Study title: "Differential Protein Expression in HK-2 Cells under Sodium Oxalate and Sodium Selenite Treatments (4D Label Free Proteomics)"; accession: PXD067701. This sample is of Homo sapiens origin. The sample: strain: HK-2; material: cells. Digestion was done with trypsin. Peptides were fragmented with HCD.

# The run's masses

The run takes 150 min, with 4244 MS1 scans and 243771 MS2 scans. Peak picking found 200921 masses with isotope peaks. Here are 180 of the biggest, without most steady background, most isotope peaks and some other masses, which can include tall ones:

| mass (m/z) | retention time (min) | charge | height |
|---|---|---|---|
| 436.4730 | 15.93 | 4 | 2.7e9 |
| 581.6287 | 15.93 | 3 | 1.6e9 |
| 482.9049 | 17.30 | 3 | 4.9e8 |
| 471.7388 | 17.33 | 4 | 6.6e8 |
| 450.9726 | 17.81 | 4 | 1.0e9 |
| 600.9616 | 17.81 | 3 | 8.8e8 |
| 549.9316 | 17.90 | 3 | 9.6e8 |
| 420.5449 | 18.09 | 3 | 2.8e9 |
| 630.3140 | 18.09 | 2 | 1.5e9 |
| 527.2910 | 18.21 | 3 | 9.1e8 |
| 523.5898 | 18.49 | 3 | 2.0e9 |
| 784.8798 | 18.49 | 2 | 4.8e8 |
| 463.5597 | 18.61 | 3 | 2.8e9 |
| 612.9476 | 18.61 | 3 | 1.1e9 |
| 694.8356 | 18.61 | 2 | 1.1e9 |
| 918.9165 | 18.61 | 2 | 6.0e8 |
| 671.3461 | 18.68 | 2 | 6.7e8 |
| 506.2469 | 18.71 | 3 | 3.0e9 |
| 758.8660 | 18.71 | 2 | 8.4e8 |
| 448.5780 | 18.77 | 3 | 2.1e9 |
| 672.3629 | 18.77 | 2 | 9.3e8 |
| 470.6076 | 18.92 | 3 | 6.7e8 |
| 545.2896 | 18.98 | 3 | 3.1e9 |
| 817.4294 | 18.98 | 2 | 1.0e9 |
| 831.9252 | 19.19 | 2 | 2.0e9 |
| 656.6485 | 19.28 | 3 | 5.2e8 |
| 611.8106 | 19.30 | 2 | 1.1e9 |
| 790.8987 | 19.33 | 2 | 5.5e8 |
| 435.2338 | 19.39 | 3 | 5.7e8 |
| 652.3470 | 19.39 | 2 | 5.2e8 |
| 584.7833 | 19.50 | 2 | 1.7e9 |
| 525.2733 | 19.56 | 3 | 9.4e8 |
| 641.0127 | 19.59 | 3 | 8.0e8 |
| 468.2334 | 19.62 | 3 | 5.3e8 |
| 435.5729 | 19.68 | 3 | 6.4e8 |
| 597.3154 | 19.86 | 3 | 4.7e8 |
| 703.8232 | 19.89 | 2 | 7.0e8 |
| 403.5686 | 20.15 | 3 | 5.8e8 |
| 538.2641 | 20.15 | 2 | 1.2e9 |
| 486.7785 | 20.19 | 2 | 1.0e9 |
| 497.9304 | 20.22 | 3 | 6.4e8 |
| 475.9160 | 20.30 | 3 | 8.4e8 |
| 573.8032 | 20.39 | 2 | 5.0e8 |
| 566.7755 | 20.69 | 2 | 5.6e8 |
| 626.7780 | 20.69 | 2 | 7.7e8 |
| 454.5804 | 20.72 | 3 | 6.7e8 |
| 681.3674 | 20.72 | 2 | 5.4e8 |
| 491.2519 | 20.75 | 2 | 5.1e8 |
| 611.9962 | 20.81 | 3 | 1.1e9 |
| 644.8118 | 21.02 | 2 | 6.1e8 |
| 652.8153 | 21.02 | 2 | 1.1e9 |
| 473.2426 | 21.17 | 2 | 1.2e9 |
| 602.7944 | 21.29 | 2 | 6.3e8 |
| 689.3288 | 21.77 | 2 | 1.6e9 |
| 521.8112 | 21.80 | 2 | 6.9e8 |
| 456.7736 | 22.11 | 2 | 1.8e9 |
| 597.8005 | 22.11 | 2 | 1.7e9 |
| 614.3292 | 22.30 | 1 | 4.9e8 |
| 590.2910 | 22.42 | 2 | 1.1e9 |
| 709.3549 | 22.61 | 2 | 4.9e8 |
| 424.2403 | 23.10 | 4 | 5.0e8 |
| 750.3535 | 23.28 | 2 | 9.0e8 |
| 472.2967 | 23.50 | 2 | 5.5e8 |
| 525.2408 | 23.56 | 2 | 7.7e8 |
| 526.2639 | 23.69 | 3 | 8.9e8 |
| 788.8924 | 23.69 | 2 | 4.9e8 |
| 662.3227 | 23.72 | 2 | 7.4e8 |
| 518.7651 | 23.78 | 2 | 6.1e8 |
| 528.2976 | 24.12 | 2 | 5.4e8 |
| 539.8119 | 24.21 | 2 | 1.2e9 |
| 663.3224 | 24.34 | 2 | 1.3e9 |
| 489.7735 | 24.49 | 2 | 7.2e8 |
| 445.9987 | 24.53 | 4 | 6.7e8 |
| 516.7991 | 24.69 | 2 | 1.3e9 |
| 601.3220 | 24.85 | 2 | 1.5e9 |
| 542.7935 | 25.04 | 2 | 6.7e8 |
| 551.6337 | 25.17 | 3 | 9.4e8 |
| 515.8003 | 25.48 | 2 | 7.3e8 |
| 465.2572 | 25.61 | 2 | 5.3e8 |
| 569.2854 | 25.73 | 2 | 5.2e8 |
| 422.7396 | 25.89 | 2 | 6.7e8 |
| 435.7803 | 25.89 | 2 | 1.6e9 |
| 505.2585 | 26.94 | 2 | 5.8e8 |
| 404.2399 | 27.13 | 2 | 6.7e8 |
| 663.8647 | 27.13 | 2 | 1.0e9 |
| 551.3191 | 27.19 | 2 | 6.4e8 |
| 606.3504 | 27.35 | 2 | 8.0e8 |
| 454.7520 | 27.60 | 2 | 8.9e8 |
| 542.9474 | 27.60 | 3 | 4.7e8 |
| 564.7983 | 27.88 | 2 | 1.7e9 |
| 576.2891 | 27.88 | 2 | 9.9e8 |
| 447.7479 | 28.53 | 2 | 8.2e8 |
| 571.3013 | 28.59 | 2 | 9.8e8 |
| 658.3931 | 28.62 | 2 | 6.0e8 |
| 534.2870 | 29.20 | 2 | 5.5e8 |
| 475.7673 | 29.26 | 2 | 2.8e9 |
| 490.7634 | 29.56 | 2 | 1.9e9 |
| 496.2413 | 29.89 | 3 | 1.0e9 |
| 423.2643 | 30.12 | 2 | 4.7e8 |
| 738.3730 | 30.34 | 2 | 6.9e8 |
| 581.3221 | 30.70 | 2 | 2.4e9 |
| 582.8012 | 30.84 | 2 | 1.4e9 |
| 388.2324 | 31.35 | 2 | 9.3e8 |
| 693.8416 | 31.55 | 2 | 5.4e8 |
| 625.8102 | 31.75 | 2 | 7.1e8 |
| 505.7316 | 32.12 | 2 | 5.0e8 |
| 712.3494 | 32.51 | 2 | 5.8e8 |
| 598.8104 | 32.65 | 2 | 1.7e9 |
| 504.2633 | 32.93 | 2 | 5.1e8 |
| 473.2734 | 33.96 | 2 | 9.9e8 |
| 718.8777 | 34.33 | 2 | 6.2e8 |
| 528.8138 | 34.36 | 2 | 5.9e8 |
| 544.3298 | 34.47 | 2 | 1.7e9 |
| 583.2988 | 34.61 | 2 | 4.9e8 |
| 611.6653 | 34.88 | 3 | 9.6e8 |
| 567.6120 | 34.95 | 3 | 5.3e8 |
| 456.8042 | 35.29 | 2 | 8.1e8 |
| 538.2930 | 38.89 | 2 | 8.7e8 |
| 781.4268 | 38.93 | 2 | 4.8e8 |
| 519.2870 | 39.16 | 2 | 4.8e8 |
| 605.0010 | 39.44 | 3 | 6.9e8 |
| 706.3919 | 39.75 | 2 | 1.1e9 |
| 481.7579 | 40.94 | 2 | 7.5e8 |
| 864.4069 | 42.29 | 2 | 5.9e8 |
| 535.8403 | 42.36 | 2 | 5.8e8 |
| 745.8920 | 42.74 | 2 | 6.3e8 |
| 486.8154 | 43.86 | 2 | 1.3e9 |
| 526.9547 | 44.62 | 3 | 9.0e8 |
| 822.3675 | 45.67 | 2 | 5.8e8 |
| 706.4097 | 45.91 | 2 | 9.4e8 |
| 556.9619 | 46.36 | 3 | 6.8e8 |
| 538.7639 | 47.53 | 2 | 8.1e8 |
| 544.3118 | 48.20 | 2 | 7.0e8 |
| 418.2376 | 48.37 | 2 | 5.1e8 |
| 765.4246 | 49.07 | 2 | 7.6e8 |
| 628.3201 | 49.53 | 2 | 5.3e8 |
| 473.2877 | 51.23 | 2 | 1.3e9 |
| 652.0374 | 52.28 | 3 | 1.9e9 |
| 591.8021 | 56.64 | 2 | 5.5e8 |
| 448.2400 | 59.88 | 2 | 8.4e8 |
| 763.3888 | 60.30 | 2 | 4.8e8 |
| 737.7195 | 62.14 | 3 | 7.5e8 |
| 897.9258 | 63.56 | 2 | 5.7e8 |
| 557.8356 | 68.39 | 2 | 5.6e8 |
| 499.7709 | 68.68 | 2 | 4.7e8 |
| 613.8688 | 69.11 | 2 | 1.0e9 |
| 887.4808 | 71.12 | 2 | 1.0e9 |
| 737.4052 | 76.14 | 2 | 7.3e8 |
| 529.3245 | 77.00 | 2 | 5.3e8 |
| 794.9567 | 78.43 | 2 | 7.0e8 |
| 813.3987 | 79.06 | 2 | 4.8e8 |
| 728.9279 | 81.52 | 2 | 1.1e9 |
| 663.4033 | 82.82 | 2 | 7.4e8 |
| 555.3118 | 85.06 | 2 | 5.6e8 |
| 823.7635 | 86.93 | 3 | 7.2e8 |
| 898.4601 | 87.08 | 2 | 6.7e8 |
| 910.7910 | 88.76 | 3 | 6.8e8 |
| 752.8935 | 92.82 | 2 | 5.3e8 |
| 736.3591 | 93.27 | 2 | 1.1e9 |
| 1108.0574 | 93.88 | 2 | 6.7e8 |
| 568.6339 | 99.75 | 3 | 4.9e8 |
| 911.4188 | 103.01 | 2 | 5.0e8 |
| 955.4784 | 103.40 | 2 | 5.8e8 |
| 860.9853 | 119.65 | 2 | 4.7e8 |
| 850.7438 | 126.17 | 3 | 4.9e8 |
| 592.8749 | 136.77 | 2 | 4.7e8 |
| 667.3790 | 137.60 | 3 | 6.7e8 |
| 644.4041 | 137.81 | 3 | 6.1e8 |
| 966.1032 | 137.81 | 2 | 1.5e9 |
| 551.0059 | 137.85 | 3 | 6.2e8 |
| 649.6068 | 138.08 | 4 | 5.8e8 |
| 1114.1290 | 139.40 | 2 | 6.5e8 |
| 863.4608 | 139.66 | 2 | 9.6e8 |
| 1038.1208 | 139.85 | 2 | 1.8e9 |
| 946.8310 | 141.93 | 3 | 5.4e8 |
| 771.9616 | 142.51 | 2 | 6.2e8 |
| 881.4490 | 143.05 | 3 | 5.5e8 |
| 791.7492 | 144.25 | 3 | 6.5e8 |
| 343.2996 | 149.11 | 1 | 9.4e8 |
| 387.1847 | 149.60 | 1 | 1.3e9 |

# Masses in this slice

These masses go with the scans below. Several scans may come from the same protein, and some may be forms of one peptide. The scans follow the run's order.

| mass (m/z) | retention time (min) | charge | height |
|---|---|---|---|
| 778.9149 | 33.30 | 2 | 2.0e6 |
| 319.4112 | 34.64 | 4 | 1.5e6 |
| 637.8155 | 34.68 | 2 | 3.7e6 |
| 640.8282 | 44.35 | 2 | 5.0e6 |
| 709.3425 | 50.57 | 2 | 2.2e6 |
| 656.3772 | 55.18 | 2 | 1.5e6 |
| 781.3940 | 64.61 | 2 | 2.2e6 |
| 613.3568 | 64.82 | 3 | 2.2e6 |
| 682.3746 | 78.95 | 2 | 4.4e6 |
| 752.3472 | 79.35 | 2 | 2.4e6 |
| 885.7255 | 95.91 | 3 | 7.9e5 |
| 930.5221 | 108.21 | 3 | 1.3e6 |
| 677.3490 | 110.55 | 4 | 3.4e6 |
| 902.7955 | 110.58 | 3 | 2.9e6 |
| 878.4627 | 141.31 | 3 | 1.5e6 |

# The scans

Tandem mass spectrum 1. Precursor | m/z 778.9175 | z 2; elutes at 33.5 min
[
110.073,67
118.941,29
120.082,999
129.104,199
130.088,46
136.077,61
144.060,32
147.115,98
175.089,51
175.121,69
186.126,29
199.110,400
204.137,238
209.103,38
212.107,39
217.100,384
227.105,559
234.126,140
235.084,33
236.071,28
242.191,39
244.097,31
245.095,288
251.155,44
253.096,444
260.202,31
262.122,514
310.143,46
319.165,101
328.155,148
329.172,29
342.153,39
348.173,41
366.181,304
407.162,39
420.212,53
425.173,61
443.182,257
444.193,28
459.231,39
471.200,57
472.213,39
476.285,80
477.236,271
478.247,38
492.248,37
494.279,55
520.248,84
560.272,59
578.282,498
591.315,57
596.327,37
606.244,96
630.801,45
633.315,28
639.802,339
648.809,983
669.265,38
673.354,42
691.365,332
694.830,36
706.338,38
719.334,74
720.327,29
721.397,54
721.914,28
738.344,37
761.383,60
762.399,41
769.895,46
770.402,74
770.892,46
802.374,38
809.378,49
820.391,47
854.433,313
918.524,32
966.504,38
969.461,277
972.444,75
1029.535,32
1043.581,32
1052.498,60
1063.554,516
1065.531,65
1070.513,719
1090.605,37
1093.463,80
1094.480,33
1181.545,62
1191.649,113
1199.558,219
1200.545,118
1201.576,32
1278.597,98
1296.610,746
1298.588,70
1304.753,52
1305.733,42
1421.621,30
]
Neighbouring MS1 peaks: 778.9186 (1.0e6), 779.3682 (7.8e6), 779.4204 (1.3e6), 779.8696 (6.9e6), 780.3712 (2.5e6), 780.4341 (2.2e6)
Ranked matches: {"DHLKPFLDDSTLR": "99%"}
From: U4/U6 small nuclear ribonucleoprotein Prp3 (PRPF3, O43395)
Annotated peaks: 175.121 y1+ +R, 476.285 y4+ +STL, 591.315 y5+ +D, 706.338 y6+ +D, 1063.554 y9+ +PFL, 1191.649 y10+ +K, 596.327 y10++, 1304.753 y11+ +L, 721.397 y12++ +H, 253.096 b2+ +DH, 366.181 b3+ +L, 494.279 b4+ +K, 966.504 b8+, 235.084 b2-H2O+, 348.173 b3-H2O+, 769.895 parent-H2O++, 770.402 parent-NH3++, 110.073 H immonium, 120.082 F immonium

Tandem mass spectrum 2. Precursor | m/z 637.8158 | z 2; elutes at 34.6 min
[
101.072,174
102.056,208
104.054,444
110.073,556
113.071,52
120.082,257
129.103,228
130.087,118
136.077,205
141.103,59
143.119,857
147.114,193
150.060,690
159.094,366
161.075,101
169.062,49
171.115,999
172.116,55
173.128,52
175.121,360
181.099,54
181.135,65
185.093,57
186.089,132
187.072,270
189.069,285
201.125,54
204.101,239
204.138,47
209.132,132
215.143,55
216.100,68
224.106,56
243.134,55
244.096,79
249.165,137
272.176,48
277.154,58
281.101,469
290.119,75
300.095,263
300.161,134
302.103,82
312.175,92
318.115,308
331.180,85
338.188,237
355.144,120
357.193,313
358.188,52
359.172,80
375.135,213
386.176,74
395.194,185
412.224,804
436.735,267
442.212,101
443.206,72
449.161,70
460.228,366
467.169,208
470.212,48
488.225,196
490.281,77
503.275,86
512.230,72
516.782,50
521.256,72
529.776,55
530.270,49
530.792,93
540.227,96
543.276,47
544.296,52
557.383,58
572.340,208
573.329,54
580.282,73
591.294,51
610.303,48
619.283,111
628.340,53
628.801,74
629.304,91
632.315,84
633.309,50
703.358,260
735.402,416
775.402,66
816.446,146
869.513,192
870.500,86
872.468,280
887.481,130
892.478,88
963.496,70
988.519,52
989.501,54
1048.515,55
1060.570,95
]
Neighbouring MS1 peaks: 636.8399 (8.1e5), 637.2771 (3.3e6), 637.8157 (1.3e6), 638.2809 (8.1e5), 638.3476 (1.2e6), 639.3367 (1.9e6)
Ranked matches: {"DTWHYFLHR": "95%"}
From: Methylsterol monooxygenase 1 (MSMO1, Q15800)
Annotated peaks: 175.121 y1+ +R, 572.340 y4+ +FLH, 735.402 y5+ +Y, 872.468 y6+ +H, 436.735 y6++, 529.776 y7++ +W, 540.227 b4+, 521.256 y7-NH3++, 512.230 a4+, 628.801 parent-H2O++, 629.304 parent-NH3++, 110.073 H immonium, 120.082 F immonium, 136.077 Y immonium, 159.094 W immonium

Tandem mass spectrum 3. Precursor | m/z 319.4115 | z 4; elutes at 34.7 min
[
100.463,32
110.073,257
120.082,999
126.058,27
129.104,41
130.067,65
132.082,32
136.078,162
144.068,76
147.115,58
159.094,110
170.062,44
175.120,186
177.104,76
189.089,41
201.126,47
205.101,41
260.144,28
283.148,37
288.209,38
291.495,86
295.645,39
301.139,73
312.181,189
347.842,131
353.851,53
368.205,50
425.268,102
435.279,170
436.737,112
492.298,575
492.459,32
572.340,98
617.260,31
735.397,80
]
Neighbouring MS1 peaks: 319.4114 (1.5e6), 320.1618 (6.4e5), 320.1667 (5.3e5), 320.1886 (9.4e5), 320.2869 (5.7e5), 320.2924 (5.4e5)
The same neutral mass as scan 2, in a different charge state and at about the same time. Shared peaks include that scan's y1+, y4+, y5+ and y6++.
Ranked matches: {"DTWHYFLHR": "99%"}
From: Methylsterol monooxygenase 1 (MSMO1, Q15800)
Annotated peaks: 175.120 y1+ +R, 312.181 y2+ +H, 425.268 y3+ +L, 572.340 y4+ +F, 735.397 y5+ +Y, 368.205 y5++, 436.737 y6++ +H, 291.495 y6+++, 189.089 a2+, 110.073 H immonium, 120.082 F immonium, 136.078 Y immonium, 159.094 W immonium

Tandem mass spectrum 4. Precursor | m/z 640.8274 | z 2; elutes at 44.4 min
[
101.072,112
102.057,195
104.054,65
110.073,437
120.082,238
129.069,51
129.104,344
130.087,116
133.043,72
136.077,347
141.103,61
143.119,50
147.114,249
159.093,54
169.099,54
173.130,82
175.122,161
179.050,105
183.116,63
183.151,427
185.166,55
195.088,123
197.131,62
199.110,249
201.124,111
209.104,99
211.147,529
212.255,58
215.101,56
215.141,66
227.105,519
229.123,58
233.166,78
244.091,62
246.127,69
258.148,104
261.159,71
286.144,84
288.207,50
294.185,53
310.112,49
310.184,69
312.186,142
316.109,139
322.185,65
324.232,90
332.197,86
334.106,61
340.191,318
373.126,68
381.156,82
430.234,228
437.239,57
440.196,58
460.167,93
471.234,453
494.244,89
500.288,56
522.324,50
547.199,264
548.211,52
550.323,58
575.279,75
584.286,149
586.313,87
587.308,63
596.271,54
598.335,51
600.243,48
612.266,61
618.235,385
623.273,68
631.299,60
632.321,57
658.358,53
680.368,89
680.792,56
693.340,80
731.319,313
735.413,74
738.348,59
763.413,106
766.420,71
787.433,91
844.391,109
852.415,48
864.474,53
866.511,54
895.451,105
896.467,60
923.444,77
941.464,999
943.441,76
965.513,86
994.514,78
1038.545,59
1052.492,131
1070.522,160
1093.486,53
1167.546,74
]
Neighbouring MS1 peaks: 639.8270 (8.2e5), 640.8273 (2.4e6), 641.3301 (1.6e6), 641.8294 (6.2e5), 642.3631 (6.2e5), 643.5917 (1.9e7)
Ranked matches: {"LPEPLLASSGHC[Carbamidomethyl]": "99%"}
From: CCAAT/enhancer-binding protein beta (CEBPB, P17676)
Annotated peaks: 179.050 y1+ +C[Carbamidomethyl], 316.109 y2+ +H, 373.126 y3+ +G, 460.167 y4+ +S, 547.199 y5+ +S, 618.235 y6+ +A, 731.319 y7+ +L, 844.391 y8+ +L, 941.464 y9+ +P, 471.234 y9++, 1070.522 y10+ +E, 1167.546 y11+ +P, 584.286 y11++, 211.147 b2+ +LP, 340.191 b3+ +E, 437.239 b4+ +P, 550.323 b5+ +L, 965.513 b10+, 923.444 y9-H2O+, 1052.492 y10-H2O+, 575.279 y11-H2O++, 183.151 a2+, 312.186 a3+, 632.321 parent-NH3++, 195.088 GH internal, 199.110 PE-CO internal, 227.105 PE internal, 324.232 PLL internal, 102.057 E immonium, 110.073 H immonium, 133.043 C(cam) immonium

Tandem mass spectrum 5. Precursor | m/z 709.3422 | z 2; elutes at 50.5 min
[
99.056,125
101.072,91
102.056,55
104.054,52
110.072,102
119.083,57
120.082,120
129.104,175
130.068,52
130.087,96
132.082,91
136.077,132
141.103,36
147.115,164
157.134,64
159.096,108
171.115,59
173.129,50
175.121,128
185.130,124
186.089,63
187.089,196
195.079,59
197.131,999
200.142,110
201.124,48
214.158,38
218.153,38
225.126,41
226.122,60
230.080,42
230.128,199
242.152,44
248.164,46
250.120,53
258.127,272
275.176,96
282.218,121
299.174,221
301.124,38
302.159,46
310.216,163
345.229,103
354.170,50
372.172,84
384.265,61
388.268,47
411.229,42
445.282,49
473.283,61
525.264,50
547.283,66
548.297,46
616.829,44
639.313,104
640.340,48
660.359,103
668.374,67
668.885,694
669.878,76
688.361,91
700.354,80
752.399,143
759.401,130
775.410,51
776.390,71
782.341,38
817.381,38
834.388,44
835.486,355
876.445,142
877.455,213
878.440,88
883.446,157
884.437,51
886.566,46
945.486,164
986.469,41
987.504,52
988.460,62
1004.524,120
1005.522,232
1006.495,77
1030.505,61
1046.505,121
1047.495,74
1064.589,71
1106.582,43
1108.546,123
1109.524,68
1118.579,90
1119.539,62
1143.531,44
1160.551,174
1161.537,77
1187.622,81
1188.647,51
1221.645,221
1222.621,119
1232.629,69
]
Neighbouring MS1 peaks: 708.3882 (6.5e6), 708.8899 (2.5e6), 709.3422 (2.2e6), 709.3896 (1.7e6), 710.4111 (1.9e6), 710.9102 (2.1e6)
Ranked matches: {"AWNYMLNNYTK": "99%"}
From: Methylsterol monooxygenase 1 (MSMO1, Q15800)
Annotated peaks: 147.115 y1+ +K, 248.164 y2+ +T, 411.229 y3+ +Y, 525.264 y4+ +N, 639.313 y5+ +N, 752.399 y6+ +L, 883.446 y7+ +M, 1046.505 y8+ +Y, 1160.551 y9+ +N, 258.127 b2+ +AW, 372.172 b3+ +N, 129.104 y1-H2O+, 130.087 y1-NH3+, 1143.531 y9-NH3+, 230.128 a2+, 104.054 M immonium, 136.077 Y immonium, 159.096 W immonium

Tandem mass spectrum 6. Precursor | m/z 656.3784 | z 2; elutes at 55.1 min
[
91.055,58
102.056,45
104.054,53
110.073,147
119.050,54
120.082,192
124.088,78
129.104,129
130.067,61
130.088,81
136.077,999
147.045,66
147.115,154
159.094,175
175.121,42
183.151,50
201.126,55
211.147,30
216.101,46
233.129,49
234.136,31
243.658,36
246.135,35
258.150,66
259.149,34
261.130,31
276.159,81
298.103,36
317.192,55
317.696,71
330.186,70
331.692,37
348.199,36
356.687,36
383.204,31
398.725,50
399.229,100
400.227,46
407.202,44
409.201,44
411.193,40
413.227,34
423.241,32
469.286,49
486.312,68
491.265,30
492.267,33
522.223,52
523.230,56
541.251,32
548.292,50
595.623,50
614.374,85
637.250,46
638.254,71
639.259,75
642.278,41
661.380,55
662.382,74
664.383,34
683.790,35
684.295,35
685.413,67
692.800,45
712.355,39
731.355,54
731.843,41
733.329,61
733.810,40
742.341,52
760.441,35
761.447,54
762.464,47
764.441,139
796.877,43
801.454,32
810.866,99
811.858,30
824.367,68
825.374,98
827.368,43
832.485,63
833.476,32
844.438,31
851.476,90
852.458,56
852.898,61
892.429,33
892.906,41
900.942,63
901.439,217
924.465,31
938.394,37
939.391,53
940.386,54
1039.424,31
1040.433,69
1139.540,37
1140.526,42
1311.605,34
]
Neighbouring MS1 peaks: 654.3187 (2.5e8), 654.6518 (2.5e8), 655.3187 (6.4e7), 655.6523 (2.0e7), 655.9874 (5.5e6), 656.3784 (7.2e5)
Ranked matches: {"LSFISPPTPQPK": "85%"}
From: U4/U6 small nuclear ribonucleoprotein Prp3 (PRPF3, O43395)
Annotated peaks: 147.115 y1+ +K, 469.286 y4+ +PQP, 764.441 y7+ +PPT, 851.476 y8+ +S, 201.126 b2+ +LS, 348.199 b3+ +F, 129.104 y1-H2O+, 130.088 y1-NH3+, 833.476 y8-H2O+, 330.186 b3-H2O+, 120.082 F immonium

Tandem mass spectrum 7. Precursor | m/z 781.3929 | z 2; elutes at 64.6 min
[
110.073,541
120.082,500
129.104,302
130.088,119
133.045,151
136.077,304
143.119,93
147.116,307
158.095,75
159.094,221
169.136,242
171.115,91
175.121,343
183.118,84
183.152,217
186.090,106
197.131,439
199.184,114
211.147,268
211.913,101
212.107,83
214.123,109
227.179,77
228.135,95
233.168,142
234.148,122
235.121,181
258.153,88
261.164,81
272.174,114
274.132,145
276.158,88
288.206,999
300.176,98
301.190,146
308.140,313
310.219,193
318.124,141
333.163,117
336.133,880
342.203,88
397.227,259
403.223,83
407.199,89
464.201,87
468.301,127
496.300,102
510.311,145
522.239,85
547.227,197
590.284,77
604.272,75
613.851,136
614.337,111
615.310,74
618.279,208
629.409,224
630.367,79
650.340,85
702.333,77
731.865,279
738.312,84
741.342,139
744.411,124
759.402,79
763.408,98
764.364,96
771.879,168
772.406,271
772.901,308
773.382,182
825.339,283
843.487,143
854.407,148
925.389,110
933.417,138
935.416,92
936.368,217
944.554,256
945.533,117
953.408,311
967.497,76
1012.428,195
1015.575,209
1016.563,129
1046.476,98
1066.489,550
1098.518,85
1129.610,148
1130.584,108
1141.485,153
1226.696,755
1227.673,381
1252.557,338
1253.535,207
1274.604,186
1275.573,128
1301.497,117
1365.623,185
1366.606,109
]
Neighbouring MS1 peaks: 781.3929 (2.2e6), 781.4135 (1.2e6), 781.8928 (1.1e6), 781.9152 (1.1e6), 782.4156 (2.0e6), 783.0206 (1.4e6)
Ranked matches: {"VPLWLQSSEDMEK": "99%"}
From: Oxysterol-binding protein-related protein 3 (OSBPL3, Q9H4L5)
Annotated peaks: 147.116 y1+ +K, 276.158 y2+ +E, 407.199 y3+ +M, 522.239 y4+ +D, 738.312 y6+ +SE, 825.339 y7+ +S, 953.408 y8+ +Q, 1066.489 y9+ +L, 1252.557 y10+ +W, 1365.623 y11+ +L, 731.865 y12++ +P, 197.131 b2+ +VP, 310.219 b3+ +L, 496.300 b4+ +W, 129.104 y1-H2O+, 130.088 y1-NH3+, 258.153 y2-H2O+, 936.368 y8-NH3+, 618.279 y10-NH3++, 169.136 a2+, 468.301 a4+, 159.094 W immonium

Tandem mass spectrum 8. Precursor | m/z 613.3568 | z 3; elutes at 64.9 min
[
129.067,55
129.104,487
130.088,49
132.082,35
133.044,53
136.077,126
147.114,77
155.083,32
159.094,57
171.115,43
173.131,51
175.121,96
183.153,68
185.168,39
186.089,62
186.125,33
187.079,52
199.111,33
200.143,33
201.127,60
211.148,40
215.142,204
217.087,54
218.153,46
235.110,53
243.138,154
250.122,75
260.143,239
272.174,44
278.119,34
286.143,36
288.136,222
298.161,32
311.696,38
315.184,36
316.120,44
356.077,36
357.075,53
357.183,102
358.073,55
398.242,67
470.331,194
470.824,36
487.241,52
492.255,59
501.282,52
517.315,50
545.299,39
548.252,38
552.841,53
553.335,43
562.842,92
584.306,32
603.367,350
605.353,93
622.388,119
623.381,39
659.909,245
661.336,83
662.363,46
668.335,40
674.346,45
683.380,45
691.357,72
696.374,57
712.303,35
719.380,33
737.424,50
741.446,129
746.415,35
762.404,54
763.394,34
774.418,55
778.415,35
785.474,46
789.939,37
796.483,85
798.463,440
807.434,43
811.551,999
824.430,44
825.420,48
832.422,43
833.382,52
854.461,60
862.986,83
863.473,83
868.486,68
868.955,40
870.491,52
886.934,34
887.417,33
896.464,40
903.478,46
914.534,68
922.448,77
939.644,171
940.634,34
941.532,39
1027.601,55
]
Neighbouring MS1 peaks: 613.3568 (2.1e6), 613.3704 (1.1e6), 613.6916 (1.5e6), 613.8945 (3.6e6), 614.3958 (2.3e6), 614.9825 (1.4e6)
Ranked matches: {"LENYITALQAVPPRPR": "99%"}
From: Amyloid-beta precursor protein (APP, P05067)
Annotated peaks: 175.121 y1+ +R, 272.174 y2+ +P, 622.388 y5+ +PPR, 311.696 y5++, 517.315 y9++, 552.841 y10++ +A, 603.367 y11++ +T, 659.909 y12++ +I, 741.446 y13++ +Y, 798.463 y14++ +N, 862.986 y15++ +E, 243.138 b2+ +LE, 357.183 b3+ +N, 605.353 y5-NH3+, 789.939 y14-NH3++, 854.461 y15-NH3++, 215.142 a2+, 136.077 Y immonium

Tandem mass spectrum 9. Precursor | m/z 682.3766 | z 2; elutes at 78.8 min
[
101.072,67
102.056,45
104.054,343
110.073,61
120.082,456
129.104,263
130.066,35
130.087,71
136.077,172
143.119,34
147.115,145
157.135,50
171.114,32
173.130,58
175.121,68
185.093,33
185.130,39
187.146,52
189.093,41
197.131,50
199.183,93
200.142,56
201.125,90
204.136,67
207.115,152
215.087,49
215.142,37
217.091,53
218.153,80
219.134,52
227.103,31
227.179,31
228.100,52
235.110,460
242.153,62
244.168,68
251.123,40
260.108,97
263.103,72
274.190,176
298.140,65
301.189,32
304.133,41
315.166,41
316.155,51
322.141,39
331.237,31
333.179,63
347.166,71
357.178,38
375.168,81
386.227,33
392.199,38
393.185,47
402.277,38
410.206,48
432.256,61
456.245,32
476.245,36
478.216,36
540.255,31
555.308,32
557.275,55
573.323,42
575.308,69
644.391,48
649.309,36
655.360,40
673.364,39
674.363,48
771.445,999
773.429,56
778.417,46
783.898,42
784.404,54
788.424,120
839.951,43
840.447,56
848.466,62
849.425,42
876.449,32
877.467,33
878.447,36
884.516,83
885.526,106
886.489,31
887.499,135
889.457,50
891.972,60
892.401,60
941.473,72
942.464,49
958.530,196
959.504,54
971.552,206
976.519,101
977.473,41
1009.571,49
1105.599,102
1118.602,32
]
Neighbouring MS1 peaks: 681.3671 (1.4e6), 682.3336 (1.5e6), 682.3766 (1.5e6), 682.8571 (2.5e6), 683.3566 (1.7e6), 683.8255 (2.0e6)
Ranked matches: {"GTSFSIPVVSDVR": "99%"}
From: Ribosomal RNA small subunit methyltransferase NEP1 (EMG1, Q92979)
Annotated peaks: 175.121 y1+ +R, 274.190 y2+ +V, 476.245 y4+ +SD, 575.308 y5+ +V, 771.445 y7+ +PV, 386.227 y7++, 884.516 y8+ +I, 971.552 y9+ +S, 1118.602 y10+ +F, 393.185 b4+, 228.100 b3-H2O+, 375.168 b4-H2O+, 673.364 parent-H2O++, 304.133 SFS-H2O internal, 322.141 SFS internal, 120.082 F immonium

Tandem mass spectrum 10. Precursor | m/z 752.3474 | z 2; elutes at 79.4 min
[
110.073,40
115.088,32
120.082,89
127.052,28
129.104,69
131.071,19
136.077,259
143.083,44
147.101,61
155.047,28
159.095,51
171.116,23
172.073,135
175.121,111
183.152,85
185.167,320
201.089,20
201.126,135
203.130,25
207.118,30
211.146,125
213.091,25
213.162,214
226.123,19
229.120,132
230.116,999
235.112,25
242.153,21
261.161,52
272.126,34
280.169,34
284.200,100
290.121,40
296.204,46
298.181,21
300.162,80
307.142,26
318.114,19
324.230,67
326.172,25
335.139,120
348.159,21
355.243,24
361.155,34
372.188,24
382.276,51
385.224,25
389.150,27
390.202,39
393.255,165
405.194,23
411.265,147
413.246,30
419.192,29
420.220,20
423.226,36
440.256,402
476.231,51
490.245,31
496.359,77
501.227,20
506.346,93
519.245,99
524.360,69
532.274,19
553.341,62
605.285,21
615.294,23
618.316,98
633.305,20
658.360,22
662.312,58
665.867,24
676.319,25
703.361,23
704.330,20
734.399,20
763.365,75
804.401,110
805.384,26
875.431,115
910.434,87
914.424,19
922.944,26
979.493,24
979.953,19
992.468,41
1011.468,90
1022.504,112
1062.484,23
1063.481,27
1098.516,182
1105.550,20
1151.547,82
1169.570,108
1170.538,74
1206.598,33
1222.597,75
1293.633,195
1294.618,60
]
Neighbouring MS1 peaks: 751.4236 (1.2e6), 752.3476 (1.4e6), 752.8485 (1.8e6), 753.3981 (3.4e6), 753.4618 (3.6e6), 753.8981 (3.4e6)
Ranked matches: {"GNYASTFTWWDR": "99%"}
From: Methylsterol monooxygenase 1 (MSMO1, Q15800)
Annotated peaks: 175.121 y1+ +R, 476.231 y3+ +WD, 662.312 y4+ +W, 763.365 y5+ +T, 910.434 y6+ +F, 1098.516 y8+ +ST, 172.073 b2+ +GN, 335.139 b3+ +Y, 1151.547 y9-H2O+, 155.047 b2-NH3+, 318.114 b3-NH3+, 389.150 b4-NH3+, 307.142 a3+, 120.082 F immonium, 136.077 Y immonium, 159.095 W immonium

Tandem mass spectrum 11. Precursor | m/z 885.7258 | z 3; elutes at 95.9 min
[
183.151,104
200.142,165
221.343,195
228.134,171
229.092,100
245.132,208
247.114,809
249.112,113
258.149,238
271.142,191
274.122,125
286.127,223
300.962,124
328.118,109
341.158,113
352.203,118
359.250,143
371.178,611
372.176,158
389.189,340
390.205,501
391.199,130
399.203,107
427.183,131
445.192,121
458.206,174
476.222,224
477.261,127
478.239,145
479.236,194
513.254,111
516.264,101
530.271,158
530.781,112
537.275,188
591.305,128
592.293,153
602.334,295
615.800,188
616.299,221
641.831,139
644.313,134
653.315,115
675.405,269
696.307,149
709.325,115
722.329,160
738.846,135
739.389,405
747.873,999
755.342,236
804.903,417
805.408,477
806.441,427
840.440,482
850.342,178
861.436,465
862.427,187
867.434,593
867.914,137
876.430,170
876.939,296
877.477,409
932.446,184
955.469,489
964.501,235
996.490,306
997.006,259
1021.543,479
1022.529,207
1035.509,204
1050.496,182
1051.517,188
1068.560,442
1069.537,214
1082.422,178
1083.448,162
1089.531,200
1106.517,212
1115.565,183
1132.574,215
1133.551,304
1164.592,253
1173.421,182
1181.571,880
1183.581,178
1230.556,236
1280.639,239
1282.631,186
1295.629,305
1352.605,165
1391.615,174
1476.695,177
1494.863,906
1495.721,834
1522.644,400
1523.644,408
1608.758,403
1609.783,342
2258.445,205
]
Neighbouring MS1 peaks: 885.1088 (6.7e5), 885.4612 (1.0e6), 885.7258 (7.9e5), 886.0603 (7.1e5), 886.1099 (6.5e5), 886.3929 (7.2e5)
Ranked matches: {"NNFDTEEYC[Carbamidomethyl]MAVC[Carbamidomethyl]GSAMSQSLLK": "90%"}
From: Amyloid-beta precursor protein (APP, P05067)
Annotated peaks: 675.405 y6+, 806.441 y7+ +M, 877.477 y8+ +A, 964.501 y9+ +S, 1021.543 y10+ +G, 1181.571 y11+ +C[Carbamidomethyl], 1280.639 y12+ +V, 229.092 b2+ +NN, 1173.421 b9+

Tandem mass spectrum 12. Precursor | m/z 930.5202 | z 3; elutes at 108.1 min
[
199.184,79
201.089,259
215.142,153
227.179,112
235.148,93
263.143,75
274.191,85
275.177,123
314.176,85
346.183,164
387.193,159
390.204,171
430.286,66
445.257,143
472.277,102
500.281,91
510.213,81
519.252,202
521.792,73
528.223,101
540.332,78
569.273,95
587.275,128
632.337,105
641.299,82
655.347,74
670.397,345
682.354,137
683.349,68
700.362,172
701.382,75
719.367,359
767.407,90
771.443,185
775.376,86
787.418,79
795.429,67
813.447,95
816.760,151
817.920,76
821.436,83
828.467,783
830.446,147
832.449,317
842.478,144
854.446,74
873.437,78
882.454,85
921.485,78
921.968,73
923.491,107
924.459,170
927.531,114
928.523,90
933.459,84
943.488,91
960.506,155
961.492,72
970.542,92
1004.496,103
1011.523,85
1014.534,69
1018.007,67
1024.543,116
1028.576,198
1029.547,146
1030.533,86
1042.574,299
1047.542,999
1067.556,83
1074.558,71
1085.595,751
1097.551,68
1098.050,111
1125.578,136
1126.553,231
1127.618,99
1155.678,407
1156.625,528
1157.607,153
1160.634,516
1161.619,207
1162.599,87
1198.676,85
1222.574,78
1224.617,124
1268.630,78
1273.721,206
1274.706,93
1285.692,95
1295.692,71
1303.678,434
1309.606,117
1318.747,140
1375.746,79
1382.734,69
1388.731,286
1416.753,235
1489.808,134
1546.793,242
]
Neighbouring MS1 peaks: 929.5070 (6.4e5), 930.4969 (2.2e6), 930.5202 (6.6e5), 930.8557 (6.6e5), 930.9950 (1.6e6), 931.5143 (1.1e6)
Ranked matches: {"YGIRPENVIIYGQSIGTVPSVDLAAR picked at isotope +1": "90%"}
Annotated peaks: 828.467 y8+, 927.531 y9+ +V, 1028.576 y10+ +T, 1085.595 y11+ +G, 1198.676 y12+ +I, 1285.692 y13+ +S, 1042.574 b9+, 521.792 b9++, 1375.746 b12+ +IYG, 1029.547 b19++, 314.176 y6-NH3++, 1024.543 b9-H2O+, 787.418 b14-NH3++

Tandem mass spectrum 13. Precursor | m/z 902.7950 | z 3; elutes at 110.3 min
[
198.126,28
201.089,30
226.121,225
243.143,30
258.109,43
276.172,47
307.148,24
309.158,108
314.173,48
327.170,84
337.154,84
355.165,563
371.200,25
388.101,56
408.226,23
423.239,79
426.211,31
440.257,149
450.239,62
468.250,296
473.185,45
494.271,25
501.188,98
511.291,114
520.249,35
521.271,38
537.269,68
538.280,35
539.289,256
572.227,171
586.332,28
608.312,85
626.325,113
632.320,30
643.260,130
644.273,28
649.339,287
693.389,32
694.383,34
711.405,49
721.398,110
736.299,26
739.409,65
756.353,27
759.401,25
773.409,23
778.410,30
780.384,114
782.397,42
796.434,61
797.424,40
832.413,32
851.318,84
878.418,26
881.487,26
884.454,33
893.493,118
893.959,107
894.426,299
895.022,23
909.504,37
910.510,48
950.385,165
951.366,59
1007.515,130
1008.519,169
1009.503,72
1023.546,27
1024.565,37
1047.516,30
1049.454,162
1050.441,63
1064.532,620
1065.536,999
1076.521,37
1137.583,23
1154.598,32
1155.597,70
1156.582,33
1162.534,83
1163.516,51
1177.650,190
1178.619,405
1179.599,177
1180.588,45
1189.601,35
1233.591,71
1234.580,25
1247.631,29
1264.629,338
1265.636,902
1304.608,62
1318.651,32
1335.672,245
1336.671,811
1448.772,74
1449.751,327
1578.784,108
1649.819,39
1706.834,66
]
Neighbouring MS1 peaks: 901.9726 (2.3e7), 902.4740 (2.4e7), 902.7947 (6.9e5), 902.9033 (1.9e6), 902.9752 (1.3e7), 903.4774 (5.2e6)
Ranked matches: {"DPGEARPDITHQSLLMLMDSPLNR": "90%"}
From: Ribosomal RNA small subunit methyltransferase NEP1 (EMG1, Q92979)
Annotated peaks: 586.332 y5+, 1076.521 y9+, 1189.601 y10+ +L, 759.401 y13++ +QSL, 1154.598 y20++, 1247.631 y22++ +GE

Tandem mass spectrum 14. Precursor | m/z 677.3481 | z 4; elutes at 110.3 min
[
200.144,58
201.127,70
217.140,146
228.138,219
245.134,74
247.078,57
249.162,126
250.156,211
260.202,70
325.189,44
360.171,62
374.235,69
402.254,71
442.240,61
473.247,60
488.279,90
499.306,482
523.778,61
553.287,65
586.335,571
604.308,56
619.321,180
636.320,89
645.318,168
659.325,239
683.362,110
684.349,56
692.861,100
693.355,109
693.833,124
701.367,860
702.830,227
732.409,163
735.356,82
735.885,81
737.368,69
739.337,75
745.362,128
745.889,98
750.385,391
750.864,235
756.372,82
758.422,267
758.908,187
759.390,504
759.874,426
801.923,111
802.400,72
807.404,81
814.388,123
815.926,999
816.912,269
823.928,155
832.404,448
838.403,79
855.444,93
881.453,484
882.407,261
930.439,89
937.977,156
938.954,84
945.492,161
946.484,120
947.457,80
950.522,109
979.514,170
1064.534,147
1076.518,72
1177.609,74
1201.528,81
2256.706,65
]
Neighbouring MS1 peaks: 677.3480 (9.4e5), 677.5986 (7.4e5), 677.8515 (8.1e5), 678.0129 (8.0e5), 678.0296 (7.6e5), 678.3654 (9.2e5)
The same neutral mass as scan 13, at another charge and at about the same time. The peaks in common include that scan's y5+, y9+ and y13++.
Ranked matches: {"DPGEARPDITHQSLLMLMDSPLNR": "90%"}
From: Ribosomal RNA small subunit methyltransferase NEP1 (EMG1, Q92979)
Annotated peaks: 402.254 y3+ +LNR, 499.306 y4+ +P, 250.156 y4++, 586.335 y5+ +S, 701.367 y6+ +D, 832.404 y7+ +M, 945.492 y8+ +L, 473.247 y8++, 1076.518 y9+ +M, 759.390 y13++, 659.325 b12++, 702.830 b13++ +S, 815.926 b15++ +LL, 881.453 b16++ +M, 937.977 b17++ +L, 683.362 y6-H2O+, 684.349 y6-NH3+, 814.388 y7-H2O+, 750.385 y13-H2O++, 693.833 b13-H2O++, 750.864 b14-NH3++, 807.404 b15-NH3++, 201.127 SL internal, 217.140 LM-CO internal, 228.138 LN internal, 245.134 LM internal, 247.078 MD internal, 325.189 PLN internal

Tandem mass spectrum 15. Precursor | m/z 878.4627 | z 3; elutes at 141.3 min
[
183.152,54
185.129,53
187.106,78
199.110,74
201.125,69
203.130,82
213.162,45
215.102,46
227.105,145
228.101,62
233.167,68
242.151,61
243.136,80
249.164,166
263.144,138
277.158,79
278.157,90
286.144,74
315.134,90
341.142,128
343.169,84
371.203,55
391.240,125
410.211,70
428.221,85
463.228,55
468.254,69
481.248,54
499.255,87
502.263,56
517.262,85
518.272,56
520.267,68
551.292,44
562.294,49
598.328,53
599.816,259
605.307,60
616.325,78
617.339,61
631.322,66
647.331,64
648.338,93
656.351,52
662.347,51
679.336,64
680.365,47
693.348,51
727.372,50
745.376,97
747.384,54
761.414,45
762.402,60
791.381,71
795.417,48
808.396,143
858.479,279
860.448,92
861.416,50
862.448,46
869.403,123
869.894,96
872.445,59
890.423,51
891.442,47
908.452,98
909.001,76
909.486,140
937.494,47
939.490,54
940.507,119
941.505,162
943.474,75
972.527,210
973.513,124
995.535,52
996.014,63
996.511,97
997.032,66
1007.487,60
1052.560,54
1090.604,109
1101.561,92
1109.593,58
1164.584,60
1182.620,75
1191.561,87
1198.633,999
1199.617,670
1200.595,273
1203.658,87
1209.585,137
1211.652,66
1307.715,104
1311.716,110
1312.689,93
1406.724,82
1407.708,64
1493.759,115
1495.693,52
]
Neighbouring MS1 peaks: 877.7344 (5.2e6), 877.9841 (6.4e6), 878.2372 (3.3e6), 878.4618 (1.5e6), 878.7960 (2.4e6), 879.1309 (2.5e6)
Ranked matches: {"SSASLAVEYVDSLLPENPLQEPFK": "99%"}
From: Methylsterol monooxygenase 1 (MSMO1, Q15800)
Annotated peaks: 391.240 y3+ +PFK, 520.267 y4+ +E, 648.338 y5+ +Q, 761.414 y6+ +L, 858.479 y7+ +P, 972.527 y8+ +N, 1101.561 y9+ +E, 551.292 y9++, 1198.633 y10+ +P, 599.816 y10++, 1311.716 y11+ +L, 656.351 y11++, 517.262 b6+, 616.325 b7+ +V, 745.376 b8+ +E, 908.452 b9+ +Y, 1007.487 b10+ +V, 1209.585 b12+ +DS, 277.158 y2-NH3+, 502.263 y4-H2O+, 631.322 y5-NH3+, 228.101 b3-H2O+, 315.134 b4-H2O+, 428.221 b5-H2O+, 499.255 b6-H2O+, 598.328 b7-H2O+, 727.372 b8-H2O+, 890.423 b9-H2O+, 1191.561 b12-H2O+, 872.445 parent-H2O+++

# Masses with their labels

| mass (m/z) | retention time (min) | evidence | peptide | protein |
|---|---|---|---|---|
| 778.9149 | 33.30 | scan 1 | DHLKPFLDDSTLR | PRPF3 |
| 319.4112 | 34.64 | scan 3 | DTWHYFLHR | MSMO1 |
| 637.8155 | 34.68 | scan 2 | DTWHYFLHR | MSMO1 |
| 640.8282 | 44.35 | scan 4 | LPEPLLASSGHC[Carbamidomethyl] | CEBPB |
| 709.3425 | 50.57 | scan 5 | AWNYMLNNYTK | MSMO1 |
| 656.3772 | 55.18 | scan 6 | LSFISPPTPQPK | PRPF3 |
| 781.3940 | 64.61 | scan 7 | VPLWLQSSEDMEK | OSBPL3 |
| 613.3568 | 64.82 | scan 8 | LENYITALQAVPPRPR | APP |
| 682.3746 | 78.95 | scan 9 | GTSFSIPVVSDVR | EMG1 |
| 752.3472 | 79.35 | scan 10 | GNYASTFTWWDR | MSMO1 |
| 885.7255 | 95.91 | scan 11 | NNFDTEEYC[Carbamidomethyl]MAVC[Carbamidomethyl]GSAMSQSLLK | APP |
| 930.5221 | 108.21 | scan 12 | YGIRPENVIIYGQSIGTVPSVDLAAR picked at isotope +1 | - |
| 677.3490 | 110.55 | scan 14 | DPGEARPDITHQSLLMLMDSPLNR | EMG1 |
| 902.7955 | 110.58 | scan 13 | DPGEARPDITHQSLLMLMDSPLNR | EMG1 |
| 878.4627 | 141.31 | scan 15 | SSASLAVEYVDSLLPENPLQEPFK | MSMO1 |

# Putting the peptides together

- Scans 1 and 6: 2 peptides of U4/U6 small nuclear ribonucleoprotein Prp3 (PRPF3, O43395). These scans cover residues 49-61 and 160-171 of its 683 residues.
- Scans 2, 3, 5, 10 and 15: 4 peptides of Methylsterol monooxygenase 1 (MSMO1, Q15800). These scans cover residues 11-34, 36-46, 150-158 and 259-270 of its 293 residues.
- Scans 8 and 11: 2 peptides of Amyloid-beta precursor protein (APP, P05067). These scans cover residues 329-351 and 473-488 of its 770 residues.
- Scans 9, 13 and 14: 2 peptides of Ribosomal RNA small subunit methyltransferase NEP1 (EMG1, Q92979). These scans cover residues 79-102 and 175-187 of its 244 residues.